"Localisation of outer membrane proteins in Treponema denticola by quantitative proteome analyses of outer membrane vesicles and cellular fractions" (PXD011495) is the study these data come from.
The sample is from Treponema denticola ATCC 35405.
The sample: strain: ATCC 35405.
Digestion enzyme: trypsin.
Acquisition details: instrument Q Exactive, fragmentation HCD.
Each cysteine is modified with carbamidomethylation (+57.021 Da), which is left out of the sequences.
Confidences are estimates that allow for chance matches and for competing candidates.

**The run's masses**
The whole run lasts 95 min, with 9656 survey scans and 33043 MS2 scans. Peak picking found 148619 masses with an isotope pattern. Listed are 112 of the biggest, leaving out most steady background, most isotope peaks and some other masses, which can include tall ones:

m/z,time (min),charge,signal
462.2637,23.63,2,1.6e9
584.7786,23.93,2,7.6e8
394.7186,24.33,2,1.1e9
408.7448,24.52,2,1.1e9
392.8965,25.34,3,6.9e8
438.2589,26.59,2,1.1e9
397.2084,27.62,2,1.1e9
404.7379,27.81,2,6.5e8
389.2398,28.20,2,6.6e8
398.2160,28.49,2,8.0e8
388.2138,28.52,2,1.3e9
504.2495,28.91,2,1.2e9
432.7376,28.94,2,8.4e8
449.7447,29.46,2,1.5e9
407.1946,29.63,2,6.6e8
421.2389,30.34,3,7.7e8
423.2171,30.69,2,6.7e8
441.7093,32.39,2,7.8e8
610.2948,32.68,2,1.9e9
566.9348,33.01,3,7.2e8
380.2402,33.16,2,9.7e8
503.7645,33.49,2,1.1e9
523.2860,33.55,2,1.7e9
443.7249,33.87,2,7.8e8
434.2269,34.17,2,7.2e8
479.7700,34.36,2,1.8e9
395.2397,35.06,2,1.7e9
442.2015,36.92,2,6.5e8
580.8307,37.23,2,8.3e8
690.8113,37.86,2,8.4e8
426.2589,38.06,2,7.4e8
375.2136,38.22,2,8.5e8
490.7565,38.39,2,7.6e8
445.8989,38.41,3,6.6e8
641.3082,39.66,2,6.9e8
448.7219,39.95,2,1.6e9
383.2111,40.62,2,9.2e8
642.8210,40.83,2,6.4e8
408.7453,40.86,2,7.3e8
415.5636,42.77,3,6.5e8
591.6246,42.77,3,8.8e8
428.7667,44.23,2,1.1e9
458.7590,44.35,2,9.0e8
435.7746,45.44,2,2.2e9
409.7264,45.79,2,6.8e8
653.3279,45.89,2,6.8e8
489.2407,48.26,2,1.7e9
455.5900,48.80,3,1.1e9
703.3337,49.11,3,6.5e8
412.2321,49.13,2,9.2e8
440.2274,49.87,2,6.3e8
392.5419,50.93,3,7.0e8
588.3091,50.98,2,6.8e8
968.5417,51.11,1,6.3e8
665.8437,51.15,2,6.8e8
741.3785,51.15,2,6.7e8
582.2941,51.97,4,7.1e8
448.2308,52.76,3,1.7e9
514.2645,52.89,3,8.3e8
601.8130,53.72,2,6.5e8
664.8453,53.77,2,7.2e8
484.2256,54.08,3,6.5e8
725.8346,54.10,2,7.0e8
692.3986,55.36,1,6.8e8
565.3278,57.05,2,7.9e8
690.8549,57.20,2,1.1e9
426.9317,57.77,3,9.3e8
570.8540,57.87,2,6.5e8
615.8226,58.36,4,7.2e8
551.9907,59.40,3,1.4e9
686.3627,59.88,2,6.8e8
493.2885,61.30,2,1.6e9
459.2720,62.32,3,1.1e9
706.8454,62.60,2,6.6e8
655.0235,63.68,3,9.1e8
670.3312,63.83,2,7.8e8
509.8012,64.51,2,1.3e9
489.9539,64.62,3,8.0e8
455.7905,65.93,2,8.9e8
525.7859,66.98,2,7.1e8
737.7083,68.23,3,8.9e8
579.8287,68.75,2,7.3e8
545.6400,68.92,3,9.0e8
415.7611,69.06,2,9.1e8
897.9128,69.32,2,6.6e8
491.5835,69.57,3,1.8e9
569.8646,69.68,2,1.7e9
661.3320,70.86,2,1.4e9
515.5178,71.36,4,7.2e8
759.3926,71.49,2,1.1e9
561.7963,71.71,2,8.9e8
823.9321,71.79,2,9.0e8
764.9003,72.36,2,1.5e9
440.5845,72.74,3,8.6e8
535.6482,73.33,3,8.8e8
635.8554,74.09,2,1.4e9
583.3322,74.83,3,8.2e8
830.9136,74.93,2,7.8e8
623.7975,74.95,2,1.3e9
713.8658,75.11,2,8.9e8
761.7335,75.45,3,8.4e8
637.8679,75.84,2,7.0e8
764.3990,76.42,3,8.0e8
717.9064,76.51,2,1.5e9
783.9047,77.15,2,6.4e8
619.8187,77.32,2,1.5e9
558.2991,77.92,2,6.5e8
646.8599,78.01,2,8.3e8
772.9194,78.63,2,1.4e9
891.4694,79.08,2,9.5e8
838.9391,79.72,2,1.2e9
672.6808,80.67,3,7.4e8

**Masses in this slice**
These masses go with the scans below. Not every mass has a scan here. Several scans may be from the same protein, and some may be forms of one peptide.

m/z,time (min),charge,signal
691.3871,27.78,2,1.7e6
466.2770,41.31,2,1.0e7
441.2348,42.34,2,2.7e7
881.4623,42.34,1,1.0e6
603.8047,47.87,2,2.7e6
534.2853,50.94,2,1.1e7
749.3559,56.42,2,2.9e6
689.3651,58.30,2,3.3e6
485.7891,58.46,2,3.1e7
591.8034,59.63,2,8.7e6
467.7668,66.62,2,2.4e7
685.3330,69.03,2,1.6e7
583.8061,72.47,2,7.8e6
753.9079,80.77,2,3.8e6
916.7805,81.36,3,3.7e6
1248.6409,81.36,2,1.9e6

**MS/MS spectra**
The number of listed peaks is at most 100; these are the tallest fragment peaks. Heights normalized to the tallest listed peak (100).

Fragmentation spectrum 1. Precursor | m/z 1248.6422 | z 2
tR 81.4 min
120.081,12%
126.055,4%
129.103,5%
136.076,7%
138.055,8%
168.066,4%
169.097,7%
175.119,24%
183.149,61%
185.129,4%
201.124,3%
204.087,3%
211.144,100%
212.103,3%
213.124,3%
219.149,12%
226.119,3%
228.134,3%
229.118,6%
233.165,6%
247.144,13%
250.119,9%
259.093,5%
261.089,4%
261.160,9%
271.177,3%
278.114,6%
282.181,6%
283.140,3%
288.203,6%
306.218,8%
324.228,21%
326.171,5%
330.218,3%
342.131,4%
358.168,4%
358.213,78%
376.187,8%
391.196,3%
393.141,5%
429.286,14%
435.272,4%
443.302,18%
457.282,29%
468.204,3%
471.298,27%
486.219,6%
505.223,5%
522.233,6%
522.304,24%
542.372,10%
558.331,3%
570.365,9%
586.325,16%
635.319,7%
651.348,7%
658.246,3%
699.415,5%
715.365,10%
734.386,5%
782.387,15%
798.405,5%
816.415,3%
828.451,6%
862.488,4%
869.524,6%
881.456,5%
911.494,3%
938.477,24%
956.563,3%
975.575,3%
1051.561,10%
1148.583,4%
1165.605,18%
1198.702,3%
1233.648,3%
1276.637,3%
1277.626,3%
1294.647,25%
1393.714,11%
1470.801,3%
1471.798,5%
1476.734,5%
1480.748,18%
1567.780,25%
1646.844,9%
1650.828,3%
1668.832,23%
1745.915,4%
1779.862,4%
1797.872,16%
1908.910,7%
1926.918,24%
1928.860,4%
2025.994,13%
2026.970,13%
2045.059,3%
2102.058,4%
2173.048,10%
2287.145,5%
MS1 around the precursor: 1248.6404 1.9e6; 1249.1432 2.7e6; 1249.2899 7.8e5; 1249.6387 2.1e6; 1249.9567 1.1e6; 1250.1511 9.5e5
Marked peaks: [(175.119, "y1"), (288.203, "y2"), (435.272, "y3"), (522.304, "y4"), (651.348, "y5"), (782.387, "y6"), (881.456, "y7"), (938.477, "y8"), (1051.561, "y9"), (1165.605, "y10"), (1294.647, "y11"), (1393.714, "y12"), (1480.748, "y13"), (1567.780, "y14"), (1668.832, "y15"), (1797.872, "y16"), (1926.918, "y17"), (2025.994, "y18"), (2173.048, "y19"), (211.144, "b2"), (324.228, "b3"), (471.298, "b4"), (570.365, "b5"), (699.415, "b6"), (828.451, "b7"), (271.177, "y2-NH3"), (1148.583, "y10-NH3"), (1276.637, "y11-H2O"), (1277.626, "y11-NH3"), (1650.828, "y15-H2O"), (1779.862, "y16-H2O"), (1908.910, "y17-H2O"), (306.218, "b3-H2O"), (911.494, "b8-H2O"), (183.149, "a2"), (443.302, "a4"), (542.372, "a5"), (201.124, "int. VE-CO"), (219.149, "int. FV-CO"), (228.134, "int. NL"), (229.118, "int. VE"), (233.165, "int. IF-CO"), (247.144, "int. FV"), (259.093, "int. EE"), (261.089, "int. ME"), (261.160, "int. IF"), (358.213, "int. PIF"), (376.187, "int. FVE"), (457.282, "int. PIFV"), (586.325, "int. PIFVE"), (715.365, "int. PIFVEE"), (120.081, "immonium F")]
Peptide: IPIFVEETSSVENLGVMESFLR (99%)

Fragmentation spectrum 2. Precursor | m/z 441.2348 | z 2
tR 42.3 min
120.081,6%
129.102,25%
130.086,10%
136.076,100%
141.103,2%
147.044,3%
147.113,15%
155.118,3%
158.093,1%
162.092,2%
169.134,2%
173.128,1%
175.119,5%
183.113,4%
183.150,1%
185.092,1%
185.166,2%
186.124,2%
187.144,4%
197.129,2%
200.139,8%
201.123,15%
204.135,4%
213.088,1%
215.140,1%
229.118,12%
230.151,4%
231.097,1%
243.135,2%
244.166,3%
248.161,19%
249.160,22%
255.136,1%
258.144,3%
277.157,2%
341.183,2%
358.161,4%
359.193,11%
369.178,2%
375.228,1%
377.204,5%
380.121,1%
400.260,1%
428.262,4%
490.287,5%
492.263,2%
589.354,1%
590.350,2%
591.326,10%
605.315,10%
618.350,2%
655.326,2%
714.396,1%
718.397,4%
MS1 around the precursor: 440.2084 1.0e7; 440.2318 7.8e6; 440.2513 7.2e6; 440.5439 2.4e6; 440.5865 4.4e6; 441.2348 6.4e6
Marked peaks: [(147.113, "y1"), (248.161, "y2"), (377.204, "y3"), (490.287, "y4"), (605.315, "y5"), (718.397, "y6"), (277.157, "b2"), (129.102, "y1-H2O"), (130.086, "y1-NH3"), (230.151, "y2-H2O"), (359.193, "y3-H2O"), (249.160, "a2"), (201.123, "int. LD-CO"), (213.088, "int. ET-H2O"), (215.140, "int. IE-CO"), (229.118, "int. LD"), (231.097, "int. ET"), (243.135, "int. IE"), (358.161, "int. DIE"), (136.076, "immonium Y")]
Peptide: YLDIETK (99%)

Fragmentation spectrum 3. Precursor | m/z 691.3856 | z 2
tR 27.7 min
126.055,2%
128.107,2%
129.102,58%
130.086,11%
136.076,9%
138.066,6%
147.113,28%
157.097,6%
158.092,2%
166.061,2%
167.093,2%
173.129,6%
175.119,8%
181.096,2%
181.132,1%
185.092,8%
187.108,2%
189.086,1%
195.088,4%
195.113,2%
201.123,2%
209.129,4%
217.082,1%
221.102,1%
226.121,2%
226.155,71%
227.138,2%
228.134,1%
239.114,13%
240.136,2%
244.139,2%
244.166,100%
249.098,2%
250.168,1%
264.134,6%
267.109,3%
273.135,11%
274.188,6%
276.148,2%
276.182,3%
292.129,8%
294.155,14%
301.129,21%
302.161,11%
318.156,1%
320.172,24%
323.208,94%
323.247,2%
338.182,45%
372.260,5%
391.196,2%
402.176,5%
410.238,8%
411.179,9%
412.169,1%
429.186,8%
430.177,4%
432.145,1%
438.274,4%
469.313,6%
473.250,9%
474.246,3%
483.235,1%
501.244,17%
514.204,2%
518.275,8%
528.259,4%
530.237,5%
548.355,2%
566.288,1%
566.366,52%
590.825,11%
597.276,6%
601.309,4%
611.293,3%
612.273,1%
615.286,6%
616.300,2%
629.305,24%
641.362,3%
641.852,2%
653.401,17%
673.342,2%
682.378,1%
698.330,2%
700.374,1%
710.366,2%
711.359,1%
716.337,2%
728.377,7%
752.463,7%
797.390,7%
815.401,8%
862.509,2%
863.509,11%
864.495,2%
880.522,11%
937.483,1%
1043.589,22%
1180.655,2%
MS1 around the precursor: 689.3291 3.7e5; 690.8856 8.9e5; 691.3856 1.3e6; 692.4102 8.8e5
Marked peaks: [(147.113, "y1"), (244.166, "y2"), (372.260, "y3"), (469.313, "y4"), (566.366, "y5"), (653.401, "y6"), (752.463, "y7"), (880.522, "y8"), (1043.589, "y9"), (1180.655, "y10"), (590.825, "y10(2+)"), (201.123, "b2"), (338.182, "b3"), (501.244, "b4"), (629.305, "b5"), (728.377, "b6"), (815.401, "b7"), (129.102, "y1-H2O"), (130.086, "y1-NH3"), (226.155, "y2-H2O"), (227.138, "y2-NH3"), (862.509, "y8-H2O"), (863.509, "y8-NH3"), (320.172, "b3-H2O"), (483.235, "b4-H2O"), (611.293, "b5-H2O"), (612.273, "b5-NH3"), (710.366, "b6-H2O"), (797.390, "b7-H2O"), (173.129, "a2"), (473.250, "a4"), (601.309, "a5"), (700.374, "a6"), (682.378, "p-NH3(2+)"), (157.097, "int. SP-CO"), (185.092, "int. SP"), (187.108, "int. VS"), (195.113, "int. PP"), (221.102, "int. TH-H2O"), (228.134, "int. QV"), (239.114, "int. TH"), (264.134, "int. YQ-CO"), (273.135, "int. HY-CO"), (292.129, "int. YQ"), (301.129, "int. HY"), (323.208, "int. PPK"), (391.196, "int. YQV"), (402.176, "int. THY"), (410.238, "int. SPPK"), (429.186, "int. HYQ"), (528.259, "int. HYQV"), (530.237, "int. THYQ"), (136.076, "immonium Y")]
Peptide: VTHYQVSPPKPK as its M+1 isotope (99%)

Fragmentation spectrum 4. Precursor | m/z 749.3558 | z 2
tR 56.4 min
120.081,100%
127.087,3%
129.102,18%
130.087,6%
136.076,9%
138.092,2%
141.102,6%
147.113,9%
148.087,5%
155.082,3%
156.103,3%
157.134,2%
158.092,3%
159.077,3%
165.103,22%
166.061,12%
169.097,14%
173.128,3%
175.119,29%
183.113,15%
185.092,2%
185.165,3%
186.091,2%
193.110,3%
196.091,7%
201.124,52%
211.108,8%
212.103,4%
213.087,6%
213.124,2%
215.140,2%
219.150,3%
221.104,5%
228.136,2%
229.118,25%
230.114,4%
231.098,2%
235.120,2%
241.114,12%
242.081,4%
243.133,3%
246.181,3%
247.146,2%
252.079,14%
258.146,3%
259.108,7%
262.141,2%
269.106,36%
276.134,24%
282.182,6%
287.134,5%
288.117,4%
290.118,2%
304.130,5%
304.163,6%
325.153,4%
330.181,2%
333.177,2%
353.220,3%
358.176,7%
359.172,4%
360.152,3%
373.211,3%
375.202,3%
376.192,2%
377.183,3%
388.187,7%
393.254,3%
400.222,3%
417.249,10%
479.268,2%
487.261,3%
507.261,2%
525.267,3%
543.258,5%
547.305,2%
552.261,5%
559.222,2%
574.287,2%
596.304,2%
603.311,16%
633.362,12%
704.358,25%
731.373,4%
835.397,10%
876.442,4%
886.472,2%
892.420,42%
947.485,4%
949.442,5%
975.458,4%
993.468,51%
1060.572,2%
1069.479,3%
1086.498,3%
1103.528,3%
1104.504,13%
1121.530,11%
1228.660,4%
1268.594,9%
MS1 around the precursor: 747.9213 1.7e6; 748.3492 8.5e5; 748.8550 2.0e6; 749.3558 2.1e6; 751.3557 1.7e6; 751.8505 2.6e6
Marked peaks: [(175.119, "y1"), (304.163, "y2"), (417.249, "y3"), (603.311, "y5"), (704.358, "y6"), (835.397, "y7"), (892.420, "y8"), (993.468, "y9"), (1121.530, "y10"), (1268.594, "y11"), (229.118, "b2"), (158.092, "y1-NH3"), (287.134, "y2-NH3"), (400.222, "y3-NH3"), (975.458, "y9-H2O"), (1104.504, "y10-NH3"), (552.261, "y10-H2O(2+)"), (211.108, "b2-H2O"), (358.176, "b3-H2O"), (201.124, "a2"), (159.077, "int. TG"), (212.103, "int. QT-H2O"), (215.140, "int. EI-CO"), (219.150, "int. VF-CO"), (230.114, "int. QT"), (243.133, "int. EI"), (247.146, "int. VF"), (276.134, "int. FQ"), (288.117, "int. TGE"), (290.118, "int. TGM"), (359.172, "int. FQT-H2O"), (375.202, "int. VFQ"), (377.183, "int. FQT"), (120.081, "immonium F")]
Peptide: EVFQTGMTGEIER as its M+1 isotope (99%)

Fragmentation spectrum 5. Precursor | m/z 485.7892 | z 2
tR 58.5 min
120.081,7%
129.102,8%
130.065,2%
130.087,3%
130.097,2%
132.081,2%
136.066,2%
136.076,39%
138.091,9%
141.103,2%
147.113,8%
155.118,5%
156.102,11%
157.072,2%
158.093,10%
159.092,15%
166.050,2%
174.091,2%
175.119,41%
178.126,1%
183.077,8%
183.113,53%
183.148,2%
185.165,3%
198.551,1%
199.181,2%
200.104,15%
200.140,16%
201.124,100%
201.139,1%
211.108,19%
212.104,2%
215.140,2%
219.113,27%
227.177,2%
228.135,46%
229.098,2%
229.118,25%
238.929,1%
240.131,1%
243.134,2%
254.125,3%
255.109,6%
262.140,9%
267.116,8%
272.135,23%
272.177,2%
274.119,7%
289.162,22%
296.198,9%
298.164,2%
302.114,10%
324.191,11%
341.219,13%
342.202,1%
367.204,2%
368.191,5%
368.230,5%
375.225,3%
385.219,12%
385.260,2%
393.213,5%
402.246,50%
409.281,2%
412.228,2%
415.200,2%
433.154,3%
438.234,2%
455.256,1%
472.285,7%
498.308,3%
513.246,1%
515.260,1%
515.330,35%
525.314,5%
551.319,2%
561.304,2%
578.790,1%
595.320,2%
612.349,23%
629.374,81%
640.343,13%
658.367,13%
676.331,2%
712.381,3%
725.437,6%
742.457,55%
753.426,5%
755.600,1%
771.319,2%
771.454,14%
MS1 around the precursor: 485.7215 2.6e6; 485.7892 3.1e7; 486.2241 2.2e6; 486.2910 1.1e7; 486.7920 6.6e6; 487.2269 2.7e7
Marked peaks: [(175.119, "y1"), (289.162, "y2"), (402.246, "y3"), (515.330, "y4"), (629.374, "y5"), (742.457, "y6"), (229.118, "b2"), (342.202, "b3"), (158.093, "y1-NH3"), (272.135, "y2-NH3"), (385.219, "y3-NH3"), (498.308, "y4-NH3"), (612.349, "y5-NH3"), (725.437, "y6-NH3"), (211.108, "b2-H2O"), (324.191, "b3-H2O"), (438.234, "b4-H2O"), (551.319, "b5-H2O"), (201.124, "a2"), (199.181, "int. IL-CO"), (200.140, "int. IN-CO"), (227.177, "int. IL"), (228.135, "int. IN"), (341.219, "int. INI")]
Peptide: EVINILNR (99%)

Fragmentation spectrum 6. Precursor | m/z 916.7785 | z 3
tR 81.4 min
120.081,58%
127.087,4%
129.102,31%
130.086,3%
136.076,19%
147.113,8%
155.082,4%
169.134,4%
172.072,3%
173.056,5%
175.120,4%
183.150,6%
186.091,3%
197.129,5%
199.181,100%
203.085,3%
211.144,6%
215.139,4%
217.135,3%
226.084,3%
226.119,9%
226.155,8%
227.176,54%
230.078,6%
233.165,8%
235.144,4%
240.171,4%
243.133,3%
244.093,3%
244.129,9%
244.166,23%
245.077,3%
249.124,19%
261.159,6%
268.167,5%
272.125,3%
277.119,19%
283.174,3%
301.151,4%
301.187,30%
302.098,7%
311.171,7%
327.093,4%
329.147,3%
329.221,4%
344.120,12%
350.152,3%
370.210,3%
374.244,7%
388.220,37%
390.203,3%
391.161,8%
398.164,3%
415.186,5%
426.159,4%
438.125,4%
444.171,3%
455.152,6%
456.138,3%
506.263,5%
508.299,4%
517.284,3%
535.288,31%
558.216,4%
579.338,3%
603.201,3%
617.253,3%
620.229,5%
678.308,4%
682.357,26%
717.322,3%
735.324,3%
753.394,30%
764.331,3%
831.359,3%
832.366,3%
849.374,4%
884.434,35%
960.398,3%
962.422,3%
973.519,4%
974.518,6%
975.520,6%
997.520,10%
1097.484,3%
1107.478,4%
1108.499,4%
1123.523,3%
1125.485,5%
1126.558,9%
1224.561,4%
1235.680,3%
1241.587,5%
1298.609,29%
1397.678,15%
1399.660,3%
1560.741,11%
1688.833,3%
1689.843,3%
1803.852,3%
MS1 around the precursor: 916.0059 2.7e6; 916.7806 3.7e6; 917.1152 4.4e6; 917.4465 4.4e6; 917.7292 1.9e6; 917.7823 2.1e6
Marked peaks: [(147.113, "y1"), (244.166, "y2"), (301.187, "y3"), (388.220, "y4"), (535.288, "y5"), (682.357, "y6"), (753.394, "y7"), (884.434, "y8"), (997.520, "y9"), (1126.558, "y10"), (1241.587, "y11"), (1298.609, "y12"), (1397.678, "y13"), (1560.741, "y14"), (1688.833, "y15"), (1803.852, "y16"), (1123.523, "y21(2+)"), (227.176, "b2"), (374.244, "b3"), (129.102, "y1-H2O"), (130.086, "y1-NH3"), (226.155, "y2-H2O"), (283.174, "y3-H2O"), (370.210, "y4-H2O"), (199.181, "a2"), (127.087, "int. GP-CO"), (155.082, "int. GP"), (172.072, "int. NG"), (173.056, "int. GD"), (203.085, "int. MA"), (215.139, "int. EI-CO"), (226.084, "int. EN-H2O"), (230.078, "int. GGD"), (233.165, "int. IF-CO"), (243.133, "int. EI"), (244.093, "int. EN"), (244.129, "int. DK"), (245.077, "int. DE"), (249.124, "int. FE-CO"), (261.159, "int. IF"), (272.125, "int. GDV"), (277.119, "int. FE"), (302.098, "int. GDE"), (329.147, "int. GGDV"), (344.120, "int. NGGD"), (350.152, "int. MAF"), (390.203, "int. IFE"), (391.161, "int. FEN"), (415.186, "int. GDEI"), (506.263, "int. VDKY"), (120.081, "immonium F"), (136.076, "immonium Y"), (1689.843, "y15 isotope")]
Peptide: IIFENGGDVDKYVGDEIMAFFSGPK (99%)

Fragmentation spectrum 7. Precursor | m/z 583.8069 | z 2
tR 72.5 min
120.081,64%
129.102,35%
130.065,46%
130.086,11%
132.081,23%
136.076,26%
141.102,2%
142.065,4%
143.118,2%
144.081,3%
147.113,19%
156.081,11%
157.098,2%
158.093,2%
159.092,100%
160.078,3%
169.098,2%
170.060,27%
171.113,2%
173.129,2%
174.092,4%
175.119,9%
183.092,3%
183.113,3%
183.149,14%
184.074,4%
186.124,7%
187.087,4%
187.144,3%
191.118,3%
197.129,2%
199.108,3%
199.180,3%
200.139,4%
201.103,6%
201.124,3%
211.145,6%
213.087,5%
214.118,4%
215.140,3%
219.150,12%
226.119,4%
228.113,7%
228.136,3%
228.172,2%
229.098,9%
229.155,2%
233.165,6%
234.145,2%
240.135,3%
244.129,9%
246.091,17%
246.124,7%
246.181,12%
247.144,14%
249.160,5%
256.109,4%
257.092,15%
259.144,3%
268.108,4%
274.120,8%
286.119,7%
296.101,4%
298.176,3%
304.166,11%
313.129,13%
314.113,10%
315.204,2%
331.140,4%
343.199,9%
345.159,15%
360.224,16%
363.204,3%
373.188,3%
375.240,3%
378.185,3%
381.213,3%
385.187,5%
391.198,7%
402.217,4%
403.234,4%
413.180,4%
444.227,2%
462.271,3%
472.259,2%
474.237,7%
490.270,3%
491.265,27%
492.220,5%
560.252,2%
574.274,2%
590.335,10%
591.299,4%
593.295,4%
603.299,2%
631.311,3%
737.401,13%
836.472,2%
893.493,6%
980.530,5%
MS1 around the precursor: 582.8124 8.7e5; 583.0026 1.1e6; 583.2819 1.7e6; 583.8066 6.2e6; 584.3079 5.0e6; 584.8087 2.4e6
Marked peaks: [(147.113, "y1"), (246.181, "y2"), (360.224, "y3"), (491.265, "y4"), (590.335, "y5"), (737.401, "y6"), (836.472, "y7"), (893.493, "y8"), (980.530, "y9"), (274.120, "b2"), (331.140, "b3"), (129.102, "y1-H2O"), (130.086, "y1-NH3"), (228.172, "y2-H2O"), (229.155, "y2-NH3"), (343.199, "y3-NH3"), (474.237, "y4-NH3"), (256.109, "b2-H2O"), (313.129, "b3-H2O"), (246.124, "a2"), (226.119, "int. SGV-H2O"), (244.129, "int. SGV"), (304.166, "int. GVF"), (345.159, "int. VMN"), (378.185, "int. FVM"), (391.198, "int. SGVF"), (403.234, "int. GVFV"), (444.227, "int. VMNV"), (120.081, "immonium F"), (159.092, "immonium W")]
Peptide: WSGVFVMNVK (99%)

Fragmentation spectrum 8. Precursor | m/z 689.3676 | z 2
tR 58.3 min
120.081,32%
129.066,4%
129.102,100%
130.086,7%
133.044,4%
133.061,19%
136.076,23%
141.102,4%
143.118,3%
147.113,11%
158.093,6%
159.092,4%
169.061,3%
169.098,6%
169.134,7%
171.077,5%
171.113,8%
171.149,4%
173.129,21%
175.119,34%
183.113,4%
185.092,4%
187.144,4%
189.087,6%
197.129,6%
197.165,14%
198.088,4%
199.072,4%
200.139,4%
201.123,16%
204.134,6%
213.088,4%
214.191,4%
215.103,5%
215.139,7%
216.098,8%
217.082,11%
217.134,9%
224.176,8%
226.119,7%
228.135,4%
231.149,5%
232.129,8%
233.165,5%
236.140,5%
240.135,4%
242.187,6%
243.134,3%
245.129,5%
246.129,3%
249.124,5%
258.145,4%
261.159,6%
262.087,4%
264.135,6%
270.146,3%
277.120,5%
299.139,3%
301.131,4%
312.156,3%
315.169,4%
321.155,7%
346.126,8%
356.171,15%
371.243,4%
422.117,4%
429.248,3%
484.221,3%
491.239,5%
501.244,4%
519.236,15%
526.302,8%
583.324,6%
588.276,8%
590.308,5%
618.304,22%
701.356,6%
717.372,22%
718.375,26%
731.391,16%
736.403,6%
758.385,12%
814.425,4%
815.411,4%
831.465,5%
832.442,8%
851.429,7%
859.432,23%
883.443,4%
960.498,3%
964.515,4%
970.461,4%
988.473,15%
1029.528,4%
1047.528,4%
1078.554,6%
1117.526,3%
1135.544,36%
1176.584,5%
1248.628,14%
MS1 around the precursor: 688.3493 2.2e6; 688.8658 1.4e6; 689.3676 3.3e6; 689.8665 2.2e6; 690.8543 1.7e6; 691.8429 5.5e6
Marked peaks: [(175.119, "y1"), (501.244, "y3"), (588.276, "y4"), (701.356, "y5"), (758.385, "y6"), (859.432, "y7"), (988.473, "y8"), (1135.544, "y9"), (1248.628, "y10"), (242.187, "b2"), (158.093, "y1-NH3"), (321.155, "y2-NH3"), (484.221, "y3-NH3"), (970.461, "y8-H2O"), (1117.526, "y9-H2O"), (224.176, "b2-H2O"), (371.243, "b3-H2O"), (214.191, "a2"), (240.135, "int. GLS-H2O"), (258.145, "int. GLS"), (120.081, "immonium F"), (136.076, "immonium Y")]
Peptide: KLFETGLSYYR as its M+1 isotope (99%)

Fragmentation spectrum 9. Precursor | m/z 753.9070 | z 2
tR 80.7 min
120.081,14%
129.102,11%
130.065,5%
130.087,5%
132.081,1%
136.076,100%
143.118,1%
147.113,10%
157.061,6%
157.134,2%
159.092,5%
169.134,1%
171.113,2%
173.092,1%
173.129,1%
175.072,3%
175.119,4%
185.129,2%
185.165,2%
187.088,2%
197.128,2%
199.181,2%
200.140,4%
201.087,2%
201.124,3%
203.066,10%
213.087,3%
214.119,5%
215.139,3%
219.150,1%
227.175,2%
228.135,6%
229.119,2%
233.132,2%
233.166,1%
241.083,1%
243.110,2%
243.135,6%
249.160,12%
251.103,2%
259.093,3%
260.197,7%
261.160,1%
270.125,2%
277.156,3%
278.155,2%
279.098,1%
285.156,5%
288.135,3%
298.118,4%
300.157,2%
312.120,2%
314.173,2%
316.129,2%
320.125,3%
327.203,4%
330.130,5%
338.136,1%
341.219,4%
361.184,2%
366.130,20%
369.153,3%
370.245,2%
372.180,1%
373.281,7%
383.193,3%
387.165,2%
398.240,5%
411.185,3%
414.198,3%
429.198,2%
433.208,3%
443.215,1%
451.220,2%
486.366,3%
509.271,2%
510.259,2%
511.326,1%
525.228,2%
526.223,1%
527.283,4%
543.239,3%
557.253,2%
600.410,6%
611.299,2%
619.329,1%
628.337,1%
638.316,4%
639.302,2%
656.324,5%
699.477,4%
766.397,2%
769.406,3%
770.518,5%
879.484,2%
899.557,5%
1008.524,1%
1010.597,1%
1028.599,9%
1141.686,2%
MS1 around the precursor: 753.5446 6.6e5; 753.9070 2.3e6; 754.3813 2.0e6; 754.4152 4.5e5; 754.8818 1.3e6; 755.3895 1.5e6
Marked peaks: [(147.113, "y1"), (260.197, "y2"), (373.281, "y3"), (486.366, "y4"), (600.410, "y5"), (699.477, "y6"), (770.518, "y7"), (899.557, "y8"), (1028.599, "y9"), (1141.686, "y10"), (203.066, "b2"), (366.130, "b3"), (129.102, "y1-H2O"), (130.087, "y1-NH3"), (1010.597, "y9-H2O"), (175.072, "a2"), (338.136, "a3"), (143.118, "int. AV-CO"), (171.113, "int. AV"), (173.092, "int. EA-CO"), (199.181, "int. II-CO"), (200.140, "int. NI-CO"), (201.087, "int. EA"), (214.119, "int. VN"), (215.139, "int. IE-CO"), (227.175, "int. II"), (228.135, "int. NI"), (241.083, "int. EE-H2O"), (243.135, "int. IE"), (249.160, "int. YI-CO"), (251.103, "int. DY-CO"), (259.093, "int. EE"), (277.156, "int. YI"), (279.098, "int. DY"), (285.156, "int. AVN"), (300.157, "int. EAV"), (312.120, "int. EEA-H2O"), (327.203, "int. VNI"), (330.130, "int. EEA"), (341.219, "int. NII"), (372.180, "int. IEE"), (398.240, "int. AVNI"), (414.198, "int. EAVN"), (429.198, "int. EEAV"), (443.215, "int. IEEA"), (136.076, "immonium Y")]
Peptide: SDYIEEAVNIILK (99%)

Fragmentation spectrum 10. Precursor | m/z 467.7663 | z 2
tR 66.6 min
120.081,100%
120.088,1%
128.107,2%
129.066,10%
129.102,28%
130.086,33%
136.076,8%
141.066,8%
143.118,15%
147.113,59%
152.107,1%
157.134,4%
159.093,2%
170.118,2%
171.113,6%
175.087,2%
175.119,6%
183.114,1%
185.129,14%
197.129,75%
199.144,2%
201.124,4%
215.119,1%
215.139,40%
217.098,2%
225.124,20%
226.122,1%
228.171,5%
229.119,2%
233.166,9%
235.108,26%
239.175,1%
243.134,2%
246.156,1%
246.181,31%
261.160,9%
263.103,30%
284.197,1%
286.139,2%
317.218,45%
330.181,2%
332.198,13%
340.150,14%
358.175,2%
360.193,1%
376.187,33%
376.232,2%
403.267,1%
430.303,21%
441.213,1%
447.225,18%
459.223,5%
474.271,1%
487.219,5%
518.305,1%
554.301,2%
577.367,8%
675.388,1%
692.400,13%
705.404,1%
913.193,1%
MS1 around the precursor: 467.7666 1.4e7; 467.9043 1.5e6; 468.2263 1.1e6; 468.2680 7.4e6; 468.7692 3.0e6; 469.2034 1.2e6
Marked peaks: [(147.113, "y1"), (246.181, "y2"), (317.218, "y3"), (430.303, "y4"), (577.367, "y5"), (692.400, "y6"), (243.134, "b2"), (129.102, "y1-H2O"), (130.086, "y1-NH3"), (228.171, "y2-H2O"), (225.124, "b2-H2O"), (340.150, "b3-H2O"), (487.219, "b4-H2O"), (215.139, "a2"), (143.118, "int. AV-CO"), (157.134, "int. IA-CO"), (171.113, "int. AV"), (185.129, "int. IA"), (201.124, "int. LD-CO"), (229.119, "int. LD"), (233.166, "int. FI-CO"), (235.108, "int. DF-CO"), (261.160, "int. FI"), (263.103, "int. DF"), (284.197, "int. IAV"), (332.198, "int. FIA"), (376.187, "int. LDF"), (447.225, "int. DFIA"), (120.081, "immonium F")]
Peptide: ELDFIAVK (98%)

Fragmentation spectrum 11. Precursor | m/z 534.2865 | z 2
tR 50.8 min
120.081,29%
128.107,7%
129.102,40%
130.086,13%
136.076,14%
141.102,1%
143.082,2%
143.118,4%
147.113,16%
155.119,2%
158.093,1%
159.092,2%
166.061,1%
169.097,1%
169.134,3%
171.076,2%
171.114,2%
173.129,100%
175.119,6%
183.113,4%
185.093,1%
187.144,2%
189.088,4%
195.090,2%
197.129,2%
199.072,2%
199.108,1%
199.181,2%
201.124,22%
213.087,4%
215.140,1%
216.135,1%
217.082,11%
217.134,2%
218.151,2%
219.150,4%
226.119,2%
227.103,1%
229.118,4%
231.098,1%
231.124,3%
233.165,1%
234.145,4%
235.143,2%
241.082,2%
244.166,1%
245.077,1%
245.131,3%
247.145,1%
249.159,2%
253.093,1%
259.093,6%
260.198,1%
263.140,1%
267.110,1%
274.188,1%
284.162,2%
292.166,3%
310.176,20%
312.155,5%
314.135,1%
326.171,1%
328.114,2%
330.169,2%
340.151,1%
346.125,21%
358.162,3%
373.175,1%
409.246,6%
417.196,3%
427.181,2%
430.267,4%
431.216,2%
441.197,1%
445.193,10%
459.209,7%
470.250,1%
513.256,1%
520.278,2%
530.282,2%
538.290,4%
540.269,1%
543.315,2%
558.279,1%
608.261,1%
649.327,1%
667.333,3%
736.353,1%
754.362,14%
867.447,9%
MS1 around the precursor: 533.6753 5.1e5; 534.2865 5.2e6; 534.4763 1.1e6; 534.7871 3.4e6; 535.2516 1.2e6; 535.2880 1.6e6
Marked peaks: [(147.113, "y1"), (310.176, "y2"), (409.246, "y3"), (538.290, "y4"), (667.333, "y5"), (754.362, "y6"), (867.447, "y7"), (201.124, "b2"), (530.282, "b5"), (129.102, "y1-H2O"), (130.086, "y1-NH3"), (292.166, "y2-H2O"), (520.278, "y4-H2O"), (649.327, "y5-H2O"), (736.353, "y6-H2O"), (183.113, "b2-H2O"), (173.129, "a2"), (189.088, "int. SE-CO"), (199.072, "int. SE-H2O"), (217.082, "int. SE"), (229.118, "int. EV"), (231.098, "int. EE-CO"), (235.143, "int. VY-CO"), (241.082, "int. EE-H2O"), (259.093, "int. EE"), (263.140, "int. VY"), (312.155, "int. ISE-H2O"), (328.114, "int. SEE-H2O"), (330.169, "int. ISE"), (340.151, "int. EEV-H2O"), (346.125, "int. SEE"), (358.162, "int. EEV"), (445.193, "int. SEEV"), (459.209, "int. ISEE"), (136.076, "immonium Y")]
Peptide: SIISEEVYK (99%)

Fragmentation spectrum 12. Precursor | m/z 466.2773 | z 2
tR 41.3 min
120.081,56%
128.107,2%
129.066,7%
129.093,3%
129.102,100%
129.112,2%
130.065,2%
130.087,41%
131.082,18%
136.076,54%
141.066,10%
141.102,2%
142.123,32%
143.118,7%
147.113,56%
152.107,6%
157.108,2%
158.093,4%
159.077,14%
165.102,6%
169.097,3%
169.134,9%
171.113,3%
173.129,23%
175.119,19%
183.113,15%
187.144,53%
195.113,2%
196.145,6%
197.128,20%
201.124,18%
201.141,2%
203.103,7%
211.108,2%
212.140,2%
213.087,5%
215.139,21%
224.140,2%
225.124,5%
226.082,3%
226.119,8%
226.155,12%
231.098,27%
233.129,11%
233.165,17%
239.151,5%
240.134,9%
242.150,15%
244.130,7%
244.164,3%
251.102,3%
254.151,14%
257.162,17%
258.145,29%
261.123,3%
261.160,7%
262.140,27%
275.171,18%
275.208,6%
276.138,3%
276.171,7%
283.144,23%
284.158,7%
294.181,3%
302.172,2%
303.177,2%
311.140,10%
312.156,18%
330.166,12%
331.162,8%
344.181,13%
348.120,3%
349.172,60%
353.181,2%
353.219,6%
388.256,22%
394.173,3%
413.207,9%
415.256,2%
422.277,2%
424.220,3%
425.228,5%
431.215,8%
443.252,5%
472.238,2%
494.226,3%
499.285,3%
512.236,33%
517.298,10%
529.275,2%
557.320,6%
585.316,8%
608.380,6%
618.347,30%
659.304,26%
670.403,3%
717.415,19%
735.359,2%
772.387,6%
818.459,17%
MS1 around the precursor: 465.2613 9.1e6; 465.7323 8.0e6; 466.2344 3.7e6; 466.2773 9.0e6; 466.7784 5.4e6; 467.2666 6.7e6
Marked peaks: [(147.113, "y1"), (275.171, "y2"), (388.256, "y3"), (517.298, "y4"), (618.347, "y5"), (717.415, "y6"), (818.459, "y7"), (215.139, "b2"), (415.256, "b4"), (129.102, "y1-H2O"), (130.087, "y1-NH3"), (257.162, "y2-H2O"), (258.145, "y2-NH3"), (499.285, "y4-H2O"), (197.128, "b2-H2O"), (187.144, "a2"), (284.158, "int. TVT-H2O"), (302.172, "int. TVT"), (312.156, "int. VTE-H2O"), (330.166, "int. VTE"), (344.181, "int. TEL"), (431.215, "int. TVTE"), (443.252, "int. VTEL"), (472.238, "int. TELQ")]
Peptide: ITVTELQK (99%)

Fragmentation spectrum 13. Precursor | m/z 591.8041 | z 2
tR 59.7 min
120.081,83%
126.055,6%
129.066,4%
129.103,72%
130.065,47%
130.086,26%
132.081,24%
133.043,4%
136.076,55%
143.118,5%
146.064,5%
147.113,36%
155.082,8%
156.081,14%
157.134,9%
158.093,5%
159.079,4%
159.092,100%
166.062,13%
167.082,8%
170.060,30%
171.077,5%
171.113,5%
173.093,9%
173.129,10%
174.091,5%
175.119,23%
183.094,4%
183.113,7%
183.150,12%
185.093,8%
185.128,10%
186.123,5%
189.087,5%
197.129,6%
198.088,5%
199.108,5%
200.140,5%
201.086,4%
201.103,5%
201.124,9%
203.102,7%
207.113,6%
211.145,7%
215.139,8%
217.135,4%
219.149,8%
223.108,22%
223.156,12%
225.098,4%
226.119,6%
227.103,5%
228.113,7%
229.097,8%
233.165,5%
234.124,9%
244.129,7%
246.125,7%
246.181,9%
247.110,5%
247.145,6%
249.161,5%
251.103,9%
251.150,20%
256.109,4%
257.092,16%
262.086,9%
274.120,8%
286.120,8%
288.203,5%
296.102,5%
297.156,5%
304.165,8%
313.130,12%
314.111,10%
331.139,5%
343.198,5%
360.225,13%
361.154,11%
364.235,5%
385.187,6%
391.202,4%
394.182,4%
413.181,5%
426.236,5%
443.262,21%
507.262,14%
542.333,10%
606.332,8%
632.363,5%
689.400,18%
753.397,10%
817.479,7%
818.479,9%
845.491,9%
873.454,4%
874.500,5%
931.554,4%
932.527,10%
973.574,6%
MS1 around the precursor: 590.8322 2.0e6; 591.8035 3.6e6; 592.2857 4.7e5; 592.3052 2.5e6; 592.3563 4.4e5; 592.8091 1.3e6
Against scan 7, the neutral mass is about 15.99 Da heavier. Recurring here: that scan's b2, b3, y1, y2 and y3. Moved by the same mass: that scan's y4 to 507.262, y5 to 606.332, y6 to 753.397.
Marked peaks: [(147.113, "y1"), (246.181, "y2"), (360.225, "y3"), (507.262, "y4"), (606.332, "y5"), (753.397, "y6"), (274.120, "b2"), (331.139, "b3"), (129.103, "y1-H2O"), (130.086, "y1-NH3"), (343.198, "y3-NH3"), (443.262, "y4-CH4SO"), (542.333, "y5-CH4SO"), (689.400, "y6-CH4SO"), (845.491, "y8-CH4SO"), (932.527, "y9-CH4SO"), (256.109, "b2-H2O"), (313.130, "b3-H2O"), (246.125, "a2"), (226.119, "int. SGV-H2O"), (244.129, "int. SGV"), (304.165, "int. GVF"), (361.154, "int. VM(ox)N"), (394.182, "int. FVM(ox)"), (120.081, "immonium F"), (159.092, "immonium W")]
Peptide: WSGVFVM(ox)NVK (99%)

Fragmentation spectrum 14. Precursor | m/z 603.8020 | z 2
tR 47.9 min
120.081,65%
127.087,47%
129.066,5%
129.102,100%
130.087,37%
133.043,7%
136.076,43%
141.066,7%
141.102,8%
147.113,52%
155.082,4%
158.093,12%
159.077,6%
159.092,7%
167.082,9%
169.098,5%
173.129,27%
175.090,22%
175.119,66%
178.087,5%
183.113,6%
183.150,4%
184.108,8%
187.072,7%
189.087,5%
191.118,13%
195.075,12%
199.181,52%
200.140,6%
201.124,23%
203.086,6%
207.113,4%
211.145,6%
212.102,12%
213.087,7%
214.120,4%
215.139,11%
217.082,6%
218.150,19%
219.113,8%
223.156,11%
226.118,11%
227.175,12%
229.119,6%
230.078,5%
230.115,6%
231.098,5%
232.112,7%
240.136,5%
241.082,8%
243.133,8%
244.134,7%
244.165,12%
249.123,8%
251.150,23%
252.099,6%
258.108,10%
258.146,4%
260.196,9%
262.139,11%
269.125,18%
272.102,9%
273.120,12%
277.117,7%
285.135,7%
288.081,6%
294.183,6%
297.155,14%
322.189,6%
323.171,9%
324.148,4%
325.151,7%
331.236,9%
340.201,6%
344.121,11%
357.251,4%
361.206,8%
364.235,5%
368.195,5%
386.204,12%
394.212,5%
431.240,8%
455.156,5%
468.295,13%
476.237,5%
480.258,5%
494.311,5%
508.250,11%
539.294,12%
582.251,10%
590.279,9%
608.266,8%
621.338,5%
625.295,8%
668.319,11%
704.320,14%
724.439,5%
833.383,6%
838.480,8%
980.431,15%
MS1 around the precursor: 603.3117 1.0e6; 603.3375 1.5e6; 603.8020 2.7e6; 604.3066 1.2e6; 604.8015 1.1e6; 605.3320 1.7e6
Marked peaks: [(147.113, "y1"), (262.139, "y2"), (361.206, "y3"), (476.237, "y4"), (590.279, "y6"), (704.320, "y7"), (980.431, "y9"), (227.175, "b2"), (129.102, "y1-H2O"), (130.087, "y1-NH3"), (199.181, "a2"), (230.078, "int. GGD"), (344.121, "int. NGGD"), (120.081, "immonium F")]
Peptide: IIFENGGDVDK (90%)

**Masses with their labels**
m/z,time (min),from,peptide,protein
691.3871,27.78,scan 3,VTHYQVSPPKPK as its M+1 isotope,Adenylate/guanylate cyclase catalytic domain protein (Q73QP2)
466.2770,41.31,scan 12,ITVTELQK,cobJ
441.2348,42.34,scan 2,YLDIETK,Adenylate/guanylate cyclase catalytic domain protein (Q73QP2)
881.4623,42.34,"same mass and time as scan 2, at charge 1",YLDIETK,Adenylate/guanylate cyclase catalytic domain protein (Q73QP2)
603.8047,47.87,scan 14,IIFENGGDVDK,Adenylate/guanylate cyclase catalytic domain protein (Q73QP2)
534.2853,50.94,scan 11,SIISEEVYK,Adenylate/guanylate cyclase catalytic domain protein (Q73QP2)
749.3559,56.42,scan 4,EVFQTGMTGEIER as its M+1 isotope,cobJ
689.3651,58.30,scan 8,KLFETGLSYYR as its M+1 isotope,Adenylate/guanylate cyclase catalytic domain protein (Q73QP2)
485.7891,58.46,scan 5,EVINILNR,Adenylate/guanylate cyclase catalytic domain protein (Q73QP2)
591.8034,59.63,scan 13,WSGVFVM(ox)NVK,Adenylate/guanylate cyclase catalytic domain protein (Q73QP2)
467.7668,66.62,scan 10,ELDFIAVK,Adenylate/guanylate cyclase catalytic domain protein (Q73QP2)
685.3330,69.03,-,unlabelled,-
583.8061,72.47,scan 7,WSGVFVMNVK,Adenylate/guanylate cyclase catalytic domain protein (Q73QP2)
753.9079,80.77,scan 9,SDYIEEAVNIILK,cobJ
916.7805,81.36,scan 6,IIFENGGDVDKYVGDEIMAFFSGPK,Adenylate/guanylate cyclase catalytic domain protein (Q73QP2)
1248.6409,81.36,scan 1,IPIFVEETSSVENLGVMESFLR,"Transporter, putative (Q73NP1)"

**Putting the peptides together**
- Scans 2, 3, 5, 6, 7, 8, 10, 11, 13 and 14: 9 peptides of Adenylate/guanylate cyclase catalytic domain protein (TDE_0401, Q73QP2). These scans cover residues 565-604, 683-691, 701-708, 736-746 and 776-797 of its 797 residues.
- Scans 4, 9 and 12: 3 peptides of Precorrin-3B C17-methyltransferase (cobJ, Q73Q21). These scans cover residues 49-61, 165-177 and 198-205 of its 240 residues.